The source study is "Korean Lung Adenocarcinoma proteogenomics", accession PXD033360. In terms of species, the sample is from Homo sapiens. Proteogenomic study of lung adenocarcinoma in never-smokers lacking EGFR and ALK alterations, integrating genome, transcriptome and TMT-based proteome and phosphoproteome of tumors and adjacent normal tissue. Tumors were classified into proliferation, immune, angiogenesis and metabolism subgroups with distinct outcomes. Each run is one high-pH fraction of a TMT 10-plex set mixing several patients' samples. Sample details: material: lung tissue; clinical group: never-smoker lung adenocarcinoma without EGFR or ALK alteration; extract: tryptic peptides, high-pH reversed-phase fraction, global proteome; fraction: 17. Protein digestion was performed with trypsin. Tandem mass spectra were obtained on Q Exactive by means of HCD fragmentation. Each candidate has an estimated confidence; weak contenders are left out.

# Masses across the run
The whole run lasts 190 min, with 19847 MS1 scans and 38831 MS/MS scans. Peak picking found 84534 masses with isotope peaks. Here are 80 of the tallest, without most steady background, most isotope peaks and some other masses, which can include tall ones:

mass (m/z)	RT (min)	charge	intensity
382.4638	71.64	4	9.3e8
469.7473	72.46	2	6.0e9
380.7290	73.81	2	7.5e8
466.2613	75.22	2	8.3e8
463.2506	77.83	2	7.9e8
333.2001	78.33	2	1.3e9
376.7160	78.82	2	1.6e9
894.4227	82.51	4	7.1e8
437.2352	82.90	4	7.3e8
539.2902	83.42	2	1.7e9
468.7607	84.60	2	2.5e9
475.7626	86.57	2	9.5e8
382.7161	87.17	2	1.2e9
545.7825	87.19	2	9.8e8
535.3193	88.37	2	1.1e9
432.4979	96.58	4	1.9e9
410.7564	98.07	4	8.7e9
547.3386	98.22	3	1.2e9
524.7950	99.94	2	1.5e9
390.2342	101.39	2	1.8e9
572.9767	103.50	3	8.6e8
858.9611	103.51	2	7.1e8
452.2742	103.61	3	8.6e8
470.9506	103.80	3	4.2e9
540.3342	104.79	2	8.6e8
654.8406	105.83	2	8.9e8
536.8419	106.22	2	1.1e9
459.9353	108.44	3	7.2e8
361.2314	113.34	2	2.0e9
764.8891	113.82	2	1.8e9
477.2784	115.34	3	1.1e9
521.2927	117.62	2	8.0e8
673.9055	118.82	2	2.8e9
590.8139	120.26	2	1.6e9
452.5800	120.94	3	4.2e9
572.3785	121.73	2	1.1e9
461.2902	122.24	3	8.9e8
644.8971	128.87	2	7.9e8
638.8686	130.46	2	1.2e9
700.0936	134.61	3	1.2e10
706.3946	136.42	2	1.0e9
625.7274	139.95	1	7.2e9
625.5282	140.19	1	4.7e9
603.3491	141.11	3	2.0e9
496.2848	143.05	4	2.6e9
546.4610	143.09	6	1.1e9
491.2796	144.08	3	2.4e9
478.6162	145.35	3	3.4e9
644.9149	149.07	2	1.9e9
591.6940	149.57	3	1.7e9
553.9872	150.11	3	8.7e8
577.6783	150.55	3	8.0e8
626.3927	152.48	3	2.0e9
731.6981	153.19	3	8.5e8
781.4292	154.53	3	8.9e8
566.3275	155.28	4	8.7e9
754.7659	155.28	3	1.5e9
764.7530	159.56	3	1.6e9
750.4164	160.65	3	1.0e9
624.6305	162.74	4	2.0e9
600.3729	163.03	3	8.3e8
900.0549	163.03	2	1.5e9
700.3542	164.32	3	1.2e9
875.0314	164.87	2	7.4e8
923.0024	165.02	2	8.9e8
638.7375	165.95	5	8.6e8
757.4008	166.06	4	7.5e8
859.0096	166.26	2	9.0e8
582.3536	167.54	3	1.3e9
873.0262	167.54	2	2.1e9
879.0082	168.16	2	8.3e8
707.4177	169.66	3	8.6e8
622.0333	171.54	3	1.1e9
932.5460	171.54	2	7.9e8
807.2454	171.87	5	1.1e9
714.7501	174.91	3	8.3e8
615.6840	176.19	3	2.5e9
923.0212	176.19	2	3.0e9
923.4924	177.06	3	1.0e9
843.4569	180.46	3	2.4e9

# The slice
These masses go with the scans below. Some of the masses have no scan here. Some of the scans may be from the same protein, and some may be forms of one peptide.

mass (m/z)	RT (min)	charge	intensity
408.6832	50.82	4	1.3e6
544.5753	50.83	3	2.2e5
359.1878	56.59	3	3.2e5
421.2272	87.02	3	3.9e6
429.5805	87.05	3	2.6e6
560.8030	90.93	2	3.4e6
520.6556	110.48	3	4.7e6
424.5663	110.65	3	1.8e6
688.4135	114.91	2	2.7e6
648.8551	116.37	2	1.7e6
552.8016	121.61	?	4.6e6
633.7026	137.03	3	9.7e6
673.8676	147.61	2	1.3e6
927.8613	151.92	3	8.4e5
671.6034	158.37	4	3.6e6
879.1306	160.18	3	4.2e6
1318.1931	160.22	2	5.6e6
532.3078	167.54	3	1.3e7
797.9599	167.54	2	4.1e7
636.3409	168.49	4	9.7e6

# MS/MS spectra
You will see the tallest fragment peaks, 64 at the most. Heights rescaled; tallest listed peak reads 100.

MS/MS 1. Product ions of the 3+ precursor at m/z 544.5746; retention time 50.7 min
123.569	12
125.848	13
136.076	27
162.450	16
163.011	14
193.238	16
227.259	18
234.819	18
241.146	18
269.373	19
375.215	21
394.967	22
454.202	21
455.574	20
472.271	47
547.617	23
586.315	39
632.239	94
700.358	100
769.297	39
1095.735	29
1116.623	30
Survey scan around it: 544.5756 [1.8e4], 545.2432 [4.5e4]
Sequences that fit:
1. [TMT6plex]-NQNNYHC[Carbamidomethyl]HC[Carbamidomethyl]R	firm
Peak annotations:
632.239,y4
769.297,y5
472.271,b2
586.315,b3
700.358,b4
136.076,imm. Y

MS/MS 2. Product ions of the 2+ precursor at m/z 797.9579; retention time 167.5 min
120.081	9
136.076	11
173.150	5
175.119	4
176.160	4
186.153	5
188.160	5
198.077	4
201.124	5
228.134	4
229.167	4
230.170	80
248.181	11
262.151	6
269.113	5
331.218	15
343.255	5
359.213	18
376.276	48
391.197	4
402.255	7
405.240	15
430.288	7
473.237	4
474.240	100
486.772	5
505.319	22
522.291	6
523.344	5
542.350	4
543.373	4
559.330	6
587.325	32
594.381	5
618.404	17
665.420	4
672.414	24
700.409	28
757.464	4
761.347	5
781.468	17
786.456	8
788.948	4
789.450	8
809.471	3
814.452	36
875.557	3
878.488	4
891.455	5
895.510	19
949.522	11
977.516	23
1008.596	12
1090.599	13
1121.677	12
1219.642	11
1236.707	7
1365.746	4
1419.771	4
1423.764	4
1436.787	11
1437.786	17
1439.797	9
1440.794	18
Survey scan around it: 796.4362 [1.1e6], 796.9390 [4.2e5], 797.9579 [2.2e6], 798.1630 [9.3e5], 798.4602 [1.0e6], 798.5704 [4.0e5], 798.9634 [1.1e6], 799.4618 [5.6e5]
Sequences that fit:
1. [TMT6plex]-EDILNYLEK[TMT6plex]	firm
Peak annotations:
376.276,y1
505.319,y2
618.404,y3
781.468,y4
895.510,y5
1008.596,y6
1121.677,y7
1236.707,y8
359.213,b1
474.240,b2
587.325,b3
700.409,b4
814.452,b5
977.516,b6
1090.599,b7
1219.642,b8
878.488,y5-NH3
331.218,a1
559.330,a3
672.414,a4
786.456,a5
949.522,a6
788.948,precursor-H2O++
789.450,precursor-NH3++
228.134,internal-LN
391.197,internal-LNY
136.076,imm. Y
230.170,tag ion

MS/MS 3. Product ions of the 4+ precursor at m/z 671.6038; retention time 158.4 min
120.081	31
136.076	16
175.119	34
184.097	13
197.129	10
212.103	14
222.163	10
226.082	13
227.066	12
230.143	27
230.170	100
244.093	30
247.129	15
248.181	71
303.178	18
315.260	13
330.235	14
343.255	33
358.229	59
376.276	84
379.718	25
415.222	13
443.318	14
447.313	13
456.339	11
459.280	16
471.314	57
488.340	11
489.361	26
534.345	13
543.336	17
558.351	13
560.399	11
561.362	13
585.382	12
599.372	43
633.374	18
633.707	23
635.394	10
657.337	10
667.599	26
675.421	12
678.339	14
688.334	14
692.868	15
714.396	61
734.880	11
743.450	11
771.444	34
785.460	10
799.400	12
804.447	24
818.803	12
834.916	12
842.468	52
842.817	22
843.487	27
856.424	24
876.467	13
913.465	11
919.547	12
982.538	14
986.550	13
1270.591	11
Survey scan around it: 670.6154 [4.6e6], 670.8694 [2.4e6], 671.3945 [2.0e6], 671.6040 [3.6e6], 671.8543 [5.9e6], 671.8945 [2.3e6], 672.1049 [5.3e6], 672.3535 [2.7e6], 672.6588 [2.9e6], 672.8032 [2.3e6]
Sequences that fit:
1. [TMT6plex]-QIQDQLNELEERAEALDRQR	good
Peak annotations:
175.119,y1
303.178,y2
459.280,y3
230.143,y3++
379.718,y6++
415.222,y10+++
657.337,y16+++
358.229,b1
471.314,b2
599.372,b3
714.396,b4
678.339,y11-NH3++
734.880,y12-NH3++
799.400,y13-NH3++
856.424,y14-NH3++
330.235,a1
443.318,a2
230.170,tag ion

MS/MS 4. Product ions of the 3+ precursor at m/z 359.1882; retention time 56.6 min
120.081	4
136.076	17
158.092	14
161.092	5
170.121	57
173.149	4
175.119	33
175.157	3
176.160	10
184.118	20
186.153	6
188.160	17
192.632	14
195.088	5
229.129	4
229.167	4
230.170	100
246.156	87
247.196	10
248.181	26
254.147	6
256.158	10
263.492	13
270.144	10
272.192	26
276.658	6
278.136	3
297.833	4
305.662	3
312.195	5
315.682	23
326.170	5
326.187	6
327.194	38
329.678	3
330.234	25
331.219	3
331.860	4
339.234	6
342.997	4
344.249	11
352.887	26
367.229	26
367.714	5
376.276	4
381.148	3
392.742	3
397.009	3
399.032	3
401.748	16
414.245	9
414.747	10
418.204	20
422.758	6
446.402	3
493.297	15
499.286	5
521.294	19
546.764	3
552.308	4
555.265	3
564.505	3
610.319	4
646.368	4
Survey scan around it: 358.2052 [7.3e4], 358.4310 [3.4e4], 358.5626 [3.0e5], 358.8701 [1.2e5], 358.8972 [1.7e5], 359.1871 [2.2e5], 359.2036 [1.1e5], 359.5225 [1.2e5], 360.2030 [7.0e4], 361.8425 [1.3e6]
Sequences that fit:
1. [TMT6plex]-QYHGDAR	good
Peak annotations:
175.119,y1
246.156,y2
418.204,y4
555.265,y5
278.136,y5++
521.294,b2
329.678,b3++
158.092,y1-NH3
229.129,y2-NH3
330.234,a1
493.297,a2
136.076,imm. Y
230.170,tag ion

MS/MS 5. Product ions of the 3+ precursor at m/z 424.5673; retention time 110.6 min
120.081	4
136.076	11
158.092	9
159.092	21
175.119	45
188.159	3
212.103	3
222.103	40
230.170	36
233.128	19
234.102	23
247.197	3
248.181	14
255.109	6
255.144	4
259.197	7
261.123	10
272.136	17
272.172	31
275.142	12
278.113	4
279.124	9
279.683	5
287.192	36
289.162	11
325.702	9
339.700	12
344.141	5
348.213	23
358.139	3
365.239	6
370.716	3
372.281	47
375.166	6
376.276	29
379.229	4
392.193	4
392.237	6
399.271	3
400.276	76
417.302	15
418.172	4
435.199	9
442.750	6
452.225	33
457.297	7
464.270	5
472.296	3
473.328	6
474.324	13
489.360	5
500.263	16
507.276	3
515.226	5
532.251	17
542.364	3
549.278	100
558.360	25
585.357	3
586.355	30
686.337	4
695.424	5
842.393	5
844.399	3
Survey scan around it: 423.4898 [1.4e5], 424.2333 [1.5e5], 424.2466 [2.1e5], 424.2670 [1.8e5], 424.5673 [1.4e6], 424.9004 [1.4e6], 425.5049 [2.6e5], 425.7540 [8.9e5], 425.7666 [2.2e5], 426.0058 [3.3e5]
Sequences that fit:
1. [TMT6plex]-GLWHPYNR	firm
Peak annotations:
175.119,y1
289.162,y2
452.225,y3
549.278,y4
275.142,y4++
686.337,y5
287.192,b1
400.276,b2
586.355,b3
158.092,y1-NH3
272.136,y2-NH3
435.199,y3-NH3
532.251,y4-NH3
259.197,a1
372.281,a2
558.360,a3
233.128,internal-PY-CO
261.123,internal-PY
278.113,internal-YN
375.166,internal-PYN
136.076,imm. Y
159.092,imm. W
230.170,tag ion

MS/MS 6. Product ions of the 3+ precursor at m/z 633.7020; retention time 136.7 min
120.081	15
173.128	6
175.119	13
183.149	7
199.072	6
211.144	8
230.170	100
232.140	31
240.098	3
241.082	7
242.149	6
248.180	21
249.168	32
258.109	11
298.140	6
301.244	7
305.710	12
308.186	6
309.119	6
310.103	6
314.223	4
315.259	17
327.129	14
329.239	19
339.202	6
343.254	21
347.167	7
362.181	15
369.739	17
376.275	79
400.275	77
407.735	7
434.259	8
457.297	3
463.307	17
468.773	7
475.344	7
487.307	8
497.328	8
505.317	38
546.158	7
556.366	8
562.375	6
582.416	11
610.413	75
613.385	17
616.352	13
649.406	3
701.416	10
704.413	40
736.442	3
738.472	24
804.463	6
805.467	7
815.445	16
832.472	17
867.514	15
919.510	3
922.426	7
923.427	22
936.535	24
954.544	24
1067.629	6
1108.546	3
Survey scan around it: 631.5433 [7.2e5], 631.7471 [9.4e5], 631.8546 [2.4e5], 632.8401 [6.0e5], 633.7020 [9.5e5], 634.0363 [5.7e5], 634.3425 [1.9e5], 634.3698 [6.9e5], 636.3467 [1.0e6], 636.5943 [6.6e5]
Sequences that fit:
1. [TMT6plex]-VAPLQESIQAQEK[TMT6plex]	firm
Peak annotations:
376.275,y1
505.317,y2
704.413,y4
832.472,y5
329.239,b1
400.275,b2
497.328,b3
610.413,b4
738.472,b5
867.514,b6
954.544,b7
1067.629,b8
487.307,y2-H2O
616.352,y3-NH3
308.186,y3-H2O++
815.445,y5-NH3
407.735,y5-H2O++
936.535,b7-H2O
301.244,a1
582.416,a4
183.149,internal-PL-CO
211.144,internal-PL
240.098,internal-QE-H2O
242.149,internal-LQ
258.109,internal-QE
339.202,internal-PLQ
230.170,tag ion

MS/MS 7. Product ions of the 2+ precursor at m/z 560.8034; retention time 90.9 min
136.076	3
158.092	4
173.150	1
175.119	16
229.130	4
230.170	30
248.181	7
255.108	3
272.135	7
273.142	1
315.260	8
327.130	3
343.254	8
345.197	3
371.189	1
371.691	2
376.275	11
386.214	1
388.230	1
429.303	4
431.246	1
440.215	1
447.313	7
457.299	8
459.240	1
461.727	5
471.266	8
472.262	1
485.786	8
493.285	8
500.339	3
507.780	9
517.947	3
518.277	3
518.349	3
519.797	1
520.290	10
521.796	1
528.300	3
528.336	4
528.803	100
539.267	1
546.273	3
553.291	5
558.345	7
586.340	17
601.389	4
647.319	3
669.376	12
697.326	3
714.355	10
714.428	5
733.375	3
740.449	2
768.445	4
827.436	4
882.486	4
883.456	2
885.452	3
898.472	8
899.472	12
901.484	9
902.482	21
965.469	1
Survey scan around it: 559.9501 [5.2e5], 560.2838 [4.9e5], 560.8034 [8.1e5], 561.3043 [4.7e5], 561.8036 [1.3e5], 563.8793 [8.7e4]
Sequences that fit:
1. [TMT6plex]-INEM[Oxidation]VNR	good
Peak annotations:
175.119,y1
388.230,y3
343.254,b1
457.299,b2
586.340,b3
733.375,b4
158.092,y1-NH3
272.135,y2-NH3
471.266,y4-CH4SO
714.355,y6-CH4SO
669.376,b4-CH4SO
768.445,b5-CH4SO
882.486,b6-CH4SO
315.260,a1
429.303,a2
558.345,a3
528.803,precursor-CH4SO++
230.170,tag ion

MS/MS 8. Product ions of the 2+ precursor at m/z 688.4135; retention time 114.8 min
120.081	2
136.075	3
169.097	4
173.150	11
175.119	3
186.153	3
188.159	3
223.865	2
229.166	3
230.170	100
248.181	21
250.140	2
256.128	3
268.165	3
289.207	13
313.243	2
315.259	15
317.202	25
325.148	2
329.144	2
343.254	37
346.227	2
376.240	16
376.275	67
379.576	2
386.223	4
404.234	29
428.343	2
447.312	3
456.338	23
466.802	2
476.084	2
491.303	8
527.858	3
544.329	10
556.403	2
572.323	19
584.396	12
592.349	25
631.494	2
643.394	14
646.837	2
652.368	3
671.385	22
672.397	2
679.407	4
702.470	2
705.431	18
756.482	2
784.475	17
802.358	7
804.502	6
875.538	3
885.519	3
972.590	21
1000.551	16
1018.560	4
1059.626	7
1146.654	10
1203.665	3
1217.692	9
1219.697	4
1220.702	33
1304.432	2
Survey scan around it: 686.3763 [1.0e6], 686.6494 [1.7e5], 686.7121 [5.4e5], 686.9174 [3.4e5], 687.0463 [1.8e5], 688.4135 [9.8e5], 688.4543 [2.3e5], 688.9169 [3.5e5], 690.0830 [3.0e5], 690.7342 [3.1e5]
Sequences that fit:
1. [TMT6plex]-SSPAVITDK[TMT6plex]	firm
Peak annotations:
376.275,y1
491.303,y2
592.349,y3
705.431,y4
804.502,y5
875.538,y6
972.590,y7
1059.626,y8
317.202,b1
404.234,b2
572.323,b4
671.385,b5
784.475,b6
885.519,b7
1000.551,b8
386.223,b2-H2O
289.207,a1
376.240,a2
544.329,a4
643.394,a5
756.482,a6
679.407,precursor-H2O++
169.097,internal-PA
256.128,internal-SPA
268.165,internal-PAV
230.170,tag ion

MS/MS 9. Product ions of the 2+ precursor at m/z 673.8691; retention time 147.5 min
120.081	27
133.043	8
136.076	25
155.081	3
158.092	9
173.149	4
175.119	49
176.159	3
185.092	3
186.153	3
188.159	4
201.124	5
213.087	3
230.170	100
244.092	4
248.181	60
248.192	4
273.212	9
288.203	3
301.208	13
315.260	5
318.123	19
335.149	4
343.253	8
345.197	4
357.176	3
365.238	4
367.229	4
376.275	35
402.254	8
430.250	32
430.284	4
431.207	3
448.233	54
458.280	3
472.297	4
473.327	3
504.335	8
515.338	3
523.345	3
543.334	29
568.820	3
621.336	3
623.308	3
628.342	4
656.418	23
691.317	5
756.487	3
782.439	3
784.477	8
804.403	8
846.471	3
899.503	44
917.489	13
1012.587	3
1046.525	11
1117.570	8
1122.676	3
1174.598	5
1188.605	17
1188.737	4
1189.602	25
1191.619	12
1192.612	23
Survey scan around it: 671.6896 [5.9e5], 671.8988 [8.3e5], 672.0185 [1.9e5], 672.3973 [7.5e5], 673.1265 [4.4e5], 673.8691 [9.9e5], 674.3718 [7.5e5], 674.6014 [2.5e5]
Sequences that fit:
1. [TMT6plex]-AELLQDIC[Carbamidomethyl]R	firm
Peak annotations:
175.119,y1
335.149,y2
448.233,y3
691.317,y5
804.403,y6
917.489,y7
1046.525,y8
301.208,b1
430.250,b2
543.334,b3
656.418,b4
784.477,b5
899.503,b6
1012.587,b7
158.092,y1-NH3
318.123,y2-NH3
431.207,y3-NH3
273.212,a1
402.254,a2
515.338,a3
244.092,internal-QD
357.176,internal-LQD
133.043,imm. C(cam)
230.170,tag ion

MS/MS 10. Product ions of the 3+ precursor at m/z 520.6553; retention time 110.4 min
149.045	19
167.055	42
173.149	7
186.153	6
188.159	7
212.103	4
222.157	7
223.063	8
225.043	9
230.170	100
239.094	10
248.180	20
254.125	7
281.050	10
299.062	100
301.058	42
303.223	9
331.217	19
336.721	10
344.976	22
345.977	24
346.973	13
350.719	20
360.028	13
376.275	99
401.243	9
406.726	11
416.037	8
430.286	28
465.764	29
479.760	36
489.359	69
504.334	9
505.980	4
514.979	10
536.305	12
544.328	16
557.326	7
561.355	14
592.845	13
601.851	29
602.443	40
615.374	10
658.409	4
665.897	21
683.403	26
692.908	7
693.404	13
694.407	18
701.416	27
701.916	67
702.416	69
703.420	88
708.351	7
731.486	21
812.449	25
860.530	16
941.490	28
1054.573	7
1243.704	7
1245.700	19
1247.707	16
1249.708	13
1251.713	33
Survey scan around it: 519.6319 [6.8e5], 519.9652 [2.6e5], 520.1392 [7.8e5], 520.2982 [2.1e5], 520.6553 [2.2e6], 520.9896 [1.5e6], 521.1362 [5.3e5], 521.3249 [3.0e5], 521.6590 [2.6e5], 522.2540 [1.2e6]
Sequences that fit:
1. [TMT6plex]-TVNREELLK[TMT6plex]	firm
Peak annotations:
376.275,y1
489.359,y2
602.443,y3
731.486,y4
860.530,y5
615.374,y8++
331.217,b1
430.286,b2
544.328,b3
350.719,b4++
479.760,b6++
536.305,b7++
592.845,b8++
557.326,y7-NH3++
683.403,b4-NH3
812.449,b5-NH3
406.726,b5-NH3++
941.490,b6-NH3
1054.573,b7-NH3
303.223,a1
514.979,precursor-NH3+++
230.170,tag ion

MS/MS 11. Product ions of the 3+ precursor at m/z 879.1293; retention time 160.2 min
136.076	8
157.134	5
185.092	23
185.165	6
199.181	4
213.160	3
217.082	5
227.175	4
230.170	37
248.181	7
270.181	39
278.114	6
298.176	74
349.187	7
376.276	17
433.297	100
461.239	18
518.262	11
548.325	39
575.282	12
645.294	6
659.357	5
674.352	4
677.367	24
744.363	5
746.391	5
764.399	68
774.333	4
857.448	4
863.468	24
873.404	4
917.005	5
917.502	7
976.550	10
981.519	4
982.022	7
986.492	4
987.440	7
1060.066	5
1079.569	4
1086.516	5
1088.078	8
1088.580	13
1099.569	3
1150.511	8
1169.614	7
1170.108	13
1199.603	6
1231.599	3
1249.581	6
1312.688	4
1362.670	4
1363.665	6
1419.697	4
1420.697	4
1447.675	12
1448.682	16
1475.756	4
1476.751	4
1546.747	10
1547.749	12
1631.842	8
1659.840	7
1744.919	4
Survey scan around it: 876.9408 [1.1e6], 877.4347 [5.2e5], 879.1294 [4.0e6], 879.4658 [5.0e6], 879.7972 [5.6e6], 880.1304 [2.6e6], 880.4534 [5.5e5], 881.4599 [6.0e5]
Sequences that fit:
1. [Acetyl]-AAIYGGVEGGGTRSEVLLVSEDGK[TMT6plex]	firm
Peak annotations:
376.276,y1
433.297,y2
548.325,y3
677.367,y4
764.399,y5
863.468,y6
976.550,y7
917.005,y16++
981.519,y17++
1088.078,y20++
1169.614,y21++
185.092,b2
298.176,b3
461.239,b4
518.262,b5
575.282,b6
674.352,b7
1231.599,b13
1447.675,b15
1546.747,b16
1659.840,b17
659.357,y4-H2O
746.391,y5-H2O
1079.569,y20-NH3++
270.181,a3
1631.842,a17
185.165,internal-VL-CO
199.181,internal-LL-CO
213.160,internal-VL
217.082,internal-SE
227.175,internal-LL
278.114,internal-YGG
136.076,imm. Y
230.170,tag ion
917.502,y16++ isotope
982.022,y17++ isotope
1088.580,y20++ isotope
1170.108,y21++ isotope
1448.682,b15 isotope
1547.749,b16 isotope

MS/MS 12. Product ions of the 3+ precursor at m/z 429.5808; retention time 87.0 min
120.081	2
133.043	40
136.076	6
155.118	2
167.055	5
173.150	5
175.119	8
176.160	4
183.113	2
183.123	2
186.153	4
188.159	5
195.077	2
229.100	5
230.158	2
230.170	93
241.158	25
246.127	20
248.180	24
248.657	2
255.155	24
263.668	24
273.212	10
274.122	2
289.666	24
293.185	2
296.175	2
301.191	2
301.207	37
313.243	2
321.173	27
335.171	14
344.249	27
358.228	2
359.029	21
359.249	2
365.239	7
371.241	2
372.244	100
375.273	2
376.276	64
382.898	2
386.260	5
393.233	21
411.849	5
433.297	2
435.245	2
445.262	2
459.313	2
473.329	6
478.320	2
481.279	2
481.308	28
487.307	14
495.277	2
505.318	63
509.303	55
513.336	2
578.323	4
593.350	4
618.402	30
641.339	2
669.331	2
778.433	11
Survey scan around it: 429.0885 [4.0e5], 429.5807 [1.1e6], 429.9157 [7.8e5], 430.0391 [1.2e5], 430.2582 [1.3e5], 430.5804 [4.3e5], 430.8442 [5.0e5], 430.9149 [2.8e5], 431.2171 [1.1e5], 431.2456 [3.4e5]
Sequences that fit:
1. [TMT6plex]-AAHC[Carbamidomethyl]LEK[TMT6plex]	firm
Peak annotations:
376.276,y1
505.318,y2
618.402,y3
778.433,y4
301.207,b1
372.244,b2
509.303,b3
255.155,b3++
669.331,b4
335.171,b4++
359.249,y1-NH3
487.307,y2-H2O
301.191,y3-NH3++
273.212,a1
344.249,a2
481.308,a3
641.339,a4
246.127,internal-C[Carbamidomethyl]L-CO
274.122,internal-C[Carbamidomethyl]L
133.043,imm. C(cam)
230.170,tag ion

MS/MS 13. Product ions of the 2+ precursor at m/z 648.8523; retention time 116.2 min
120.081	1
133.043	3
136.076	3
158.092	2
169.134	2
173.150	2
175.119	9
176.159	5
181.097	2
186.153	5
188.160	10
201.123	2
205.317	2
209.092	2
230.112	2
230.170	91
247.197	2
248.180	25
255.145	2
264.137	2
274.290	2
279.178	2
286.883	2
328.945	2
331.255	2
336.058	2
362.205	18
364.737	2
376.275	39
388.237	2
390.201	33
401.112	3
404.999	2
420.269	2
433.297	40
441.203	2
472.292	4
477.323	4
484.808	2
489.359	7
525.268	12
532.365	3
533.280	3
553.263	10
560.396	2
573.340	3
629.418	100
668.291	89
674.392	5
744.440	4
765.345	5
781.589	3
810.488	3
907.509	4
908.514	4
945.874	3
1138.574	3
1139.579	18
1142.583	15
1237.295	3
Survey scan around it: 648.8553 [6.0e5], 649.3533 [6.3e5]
Sequences that fit:
1. [TMT6plex]-C[Carbamidomethyl]YDPVGK[TMT6plex]	firm
Peak annotations:
376.275,y1
433.297,y2
532.365,y3
629.418,y4
744.440,y5
907.509,y6
390.201,b1
553.263,b2
668.291,b3
765.345,b4
362.205,a1
525.268,a2
133.043,imm. C(cam)
136.076,imm. Y
230.170,tag ion
908.514,y6 isotope

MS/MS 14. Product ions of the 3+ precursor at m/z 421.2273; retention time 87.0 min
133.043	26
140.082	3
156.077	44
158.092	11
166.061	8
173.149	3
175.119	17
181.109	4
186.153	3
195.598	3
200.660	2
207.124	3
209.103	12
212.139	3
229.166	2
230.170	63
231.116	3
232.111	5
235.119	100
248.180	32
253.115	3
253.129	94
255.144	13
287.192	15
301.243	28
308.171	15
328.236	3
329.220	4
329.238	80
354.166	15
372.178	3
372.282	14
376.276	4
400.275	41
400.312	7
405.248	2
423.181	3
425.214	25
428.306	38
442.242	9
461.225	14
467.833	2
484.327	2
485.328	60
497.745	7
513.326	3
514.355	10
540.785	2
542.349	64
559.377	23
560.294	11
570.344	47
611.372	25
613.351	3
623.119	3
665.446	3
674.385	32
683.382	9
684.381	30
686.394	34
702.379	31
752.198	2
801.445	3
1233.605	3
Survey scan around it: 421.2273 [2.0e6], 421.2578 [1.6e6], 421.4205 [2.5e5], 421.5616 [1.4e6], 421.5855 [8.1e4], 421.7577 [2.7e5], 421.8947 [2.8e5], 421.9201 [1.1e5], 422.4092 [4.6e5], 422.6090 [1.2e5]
Sequences that fit:
1. [TMT6plex]-VVGGC[Carbamidomethyl]VAHPH	firm
Peak annotations:
156.077,y1
253.129,y2
195.598,y3++
461.225,y4
231.116,y4++
560.294,y5
329.238,b1
428.306,b2
485.328,b3
542.349,b4
702.379,b5
801.445,b6
235.119,y2-H2O
372.178,y3-H2O
301.243,a1
400.312,a2
514.355,a4
674.385,a5
181.109,internal-AH-CO
209.103,internal-AH
308.171,internal-VAH
133.043,imm. C(cam)
230.170,tag ion

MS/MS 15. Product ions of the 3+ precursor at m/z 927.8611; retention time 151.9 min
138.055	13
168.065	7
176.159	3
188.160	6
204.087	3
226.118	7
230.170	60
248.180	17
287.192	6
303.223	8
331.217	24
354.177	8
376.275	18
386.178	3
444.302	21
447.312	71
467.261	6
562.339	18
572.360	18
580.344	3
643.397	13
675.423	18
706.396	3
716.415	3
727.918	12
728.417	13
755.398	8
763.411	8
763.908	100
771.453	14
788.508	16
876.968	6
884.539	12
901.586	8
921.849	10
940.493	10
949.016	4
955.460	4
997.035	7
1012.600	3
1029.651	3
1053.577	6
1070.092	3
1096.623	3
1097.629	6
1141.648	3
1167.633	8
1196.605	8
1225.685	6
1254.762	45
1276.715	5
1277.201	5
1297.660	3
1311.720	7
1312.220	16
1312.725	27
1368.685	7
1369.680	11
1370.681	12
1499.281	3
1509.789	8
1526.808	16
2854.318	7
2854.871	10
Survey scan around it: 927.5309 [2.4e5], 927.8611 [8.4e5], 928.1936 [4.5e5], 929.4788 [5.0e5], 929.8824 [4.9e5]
Sequences that fit:
1. [TMT6plex]-TIQAQLQERNDPQQLLLDAK[TMT6plex] as its M+1 isotope	firm
Peak annotations:
376.275,y1
447.312,y2
562.339,y3
675.423,y4
788.508,y5
901.586,y6
1029.651,y7
1254.762,y9
949.016,y14++
1225.685,y19++
331.217,b1
444.302,b2
572.360,b3
643.397,b4
771.453,b5
884.539,b6
1012.600,b7
1141.648,b8
706.396,b10++
1526.808,b11
763.908,b11++
940.493,b14++
997.035,b15++
1053.577,b16++
1167.633,b18++
1509.789,b11-NH3
755.398,b11-NH3++
303.223,a1
921.849,precursor-NH3+++
226.118,internal-PQ
354.177,internal-PQQ
386.178,internal-RND
467.261,internal-PQQL
580.344,internal-PQQLL
230.170,tag ion

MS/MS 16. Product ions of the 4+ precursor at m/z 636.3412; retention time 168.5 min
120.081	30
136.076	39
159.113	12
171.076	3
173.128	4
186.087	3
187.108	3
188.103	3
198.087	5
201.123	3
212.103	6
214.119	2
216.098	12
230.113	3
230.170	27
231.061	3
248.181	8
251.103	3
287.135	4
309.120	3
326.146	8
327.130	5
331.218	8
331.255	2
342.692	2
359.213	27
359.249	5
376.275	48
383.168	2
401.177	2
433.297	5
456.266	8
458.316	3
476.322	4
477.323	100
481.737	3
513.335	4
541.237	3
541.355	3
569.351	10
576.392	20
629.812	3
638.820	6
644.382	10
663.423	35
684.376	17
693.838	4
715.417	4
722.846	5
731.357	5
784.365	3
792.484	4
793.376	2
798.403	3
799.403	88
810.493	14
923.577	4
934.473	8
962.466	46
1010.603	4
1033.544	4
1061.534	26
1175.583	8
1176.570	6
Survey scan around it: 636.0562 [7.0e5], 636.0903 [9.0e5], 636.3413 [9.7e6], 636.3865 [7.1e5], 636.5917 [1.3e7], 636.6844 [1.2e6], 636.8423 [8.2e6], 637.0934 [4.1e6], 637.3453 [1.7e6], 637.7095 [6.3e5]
Sequences that fit:
1. [TMT6plex]-EPLDDYVNTQGASLFSVTK[TMT6plex]	firm
Peak annotations:
376.275,y1
477.323,y2
576.392,y3
663.423,y4
810.493,y5
923.577,y6
1010.603,y7
359.213,b1
456.266,b2
569.351,b3
684.376,b4
799.403,b5
962.466,b6
1061.534,b7
1175.583,b8
359.249,y1-NH3
792.484,y5-H2O
331.218,a1
541.355,a3
934.473,a6
1033.544,a7
159.113,internal-SV-CO
173.128,internal-SL-CO
186.087,internal-QG
187.108,internal-SV
188.103,internal-NT-CO
198.087,internal-NT-H2O
201.123,internal-SL
212.103,internal-TQ-H2O
214.119,internal-VN
216.098,internal-NT
230.113,internal-TQ
231.061,internal-DD
287.135,internal-TQG
401.177,internal-NTQG
120.081,imm. F
136.076,imm. Y
230.170,tag ion

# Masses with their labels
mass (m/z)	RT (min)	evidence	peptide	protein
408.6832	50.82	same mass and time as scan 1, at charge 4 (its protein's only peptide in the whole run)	[TMT6plex]-NQNNYHC[Carbamidomethyl]HC[Carbamidomethyl]R	NEU1 (rests on one peptide)
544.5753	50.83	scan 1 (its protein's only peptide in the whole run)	[TMT6plex]-NQNNYHC[Carbamidomethyl]HC[Carbamidomethyl]R	NEU1 (rests on one peptide)
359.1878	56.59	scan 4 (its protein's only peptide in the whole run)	[TMT6plex]-QYHGDAR	DXO (rests on one peptide)
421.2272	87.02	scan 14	[TMT6plex]-VVGGC[Carbamidomethyl]VAHPH	PLG
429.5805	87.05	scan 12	[TMT6plex]-AAHC[Carbamidomethyl]LEK[TMT6plex]	PLG
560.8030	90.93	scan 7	[TMT6plex]-INEM[Oxidation]VNR	NAGK
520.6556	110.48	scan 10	[TMT6plex]-TVNREELLK[TMT6plex]	TRIP12
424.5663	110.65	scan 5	[TMT6plex]-GLWHPYNR	TRIP12
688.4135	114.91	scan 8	[TMT6plex]-SSPAVITDK[TMT6plex]	PLG
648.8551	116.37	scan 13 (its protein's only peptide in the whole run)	[TMT6plex]-C[Carbamidomethyl]YDPVGK[TMT6plex]	ASPSCR1 (rests on one peptide)
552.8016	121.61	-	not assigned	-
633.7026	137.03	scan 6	[TMT6plex]-VAPLQESIQAQEK[TMT6plex]	EVPL
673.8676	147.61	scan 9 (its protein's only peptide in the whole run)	[TMT6plex]-AELLQDIC[Carbamidomethyl]R	VMAC (rests on one peptide)
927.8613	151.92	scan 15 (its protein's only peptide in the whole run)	[TMT6plex]-TIQAQLQERNDPQQLLLDAK[TMT6plex] as its M+1 isotope	MYO5B (rests on one peptide)
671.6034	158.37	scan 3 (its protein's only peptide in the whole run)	[TMT6plex]-QIQDQLNELEERAEALDRQR	RTF1 (rests on one peptide)
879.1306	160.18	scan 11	[Acetyl]-AAIYGGVEGGGTRSEVLLVSEDGK[TMT6plex]	NAGK
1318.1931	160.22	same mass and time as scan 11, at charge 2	[Acetyl]-AAIYGGVEGGGTRSEVLLVSEDGK[TMT6plex]	NAGK
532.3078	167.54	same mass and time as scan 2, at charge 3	[TMT6plex]-EDILNYLEK[TMT6plex]	DBT
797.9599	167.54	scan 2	[TMT6plex]-EDILNYLEK[TMT6plex]	DBT
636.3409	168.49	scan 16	[TMT6plex]-EPLDDYVNTQGASLFSVTK[TMT6plex]	PLG

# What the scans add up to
- Scans 5 and 10: 2 peptides of E3 ubiquitin-protein ligase TRIP12 (TRIP12, Q14669). These scans cover residues 770-777 and 1592-1600 of its 1992 residues.
- Scans 7 and 11: 2 peptides of N-acetyl-D-glucosamine kinase (NAGK, Q9UJ70). These scans cover residues 2-25 and 49-55 of its 344 residues.
- Scans 8, 12, 14 and 16: 4 peptides of Plasminogen (PLG, P00747). These scans cover residues 20-38, 581-590, 620-626 and 672-680 of its 810 residues.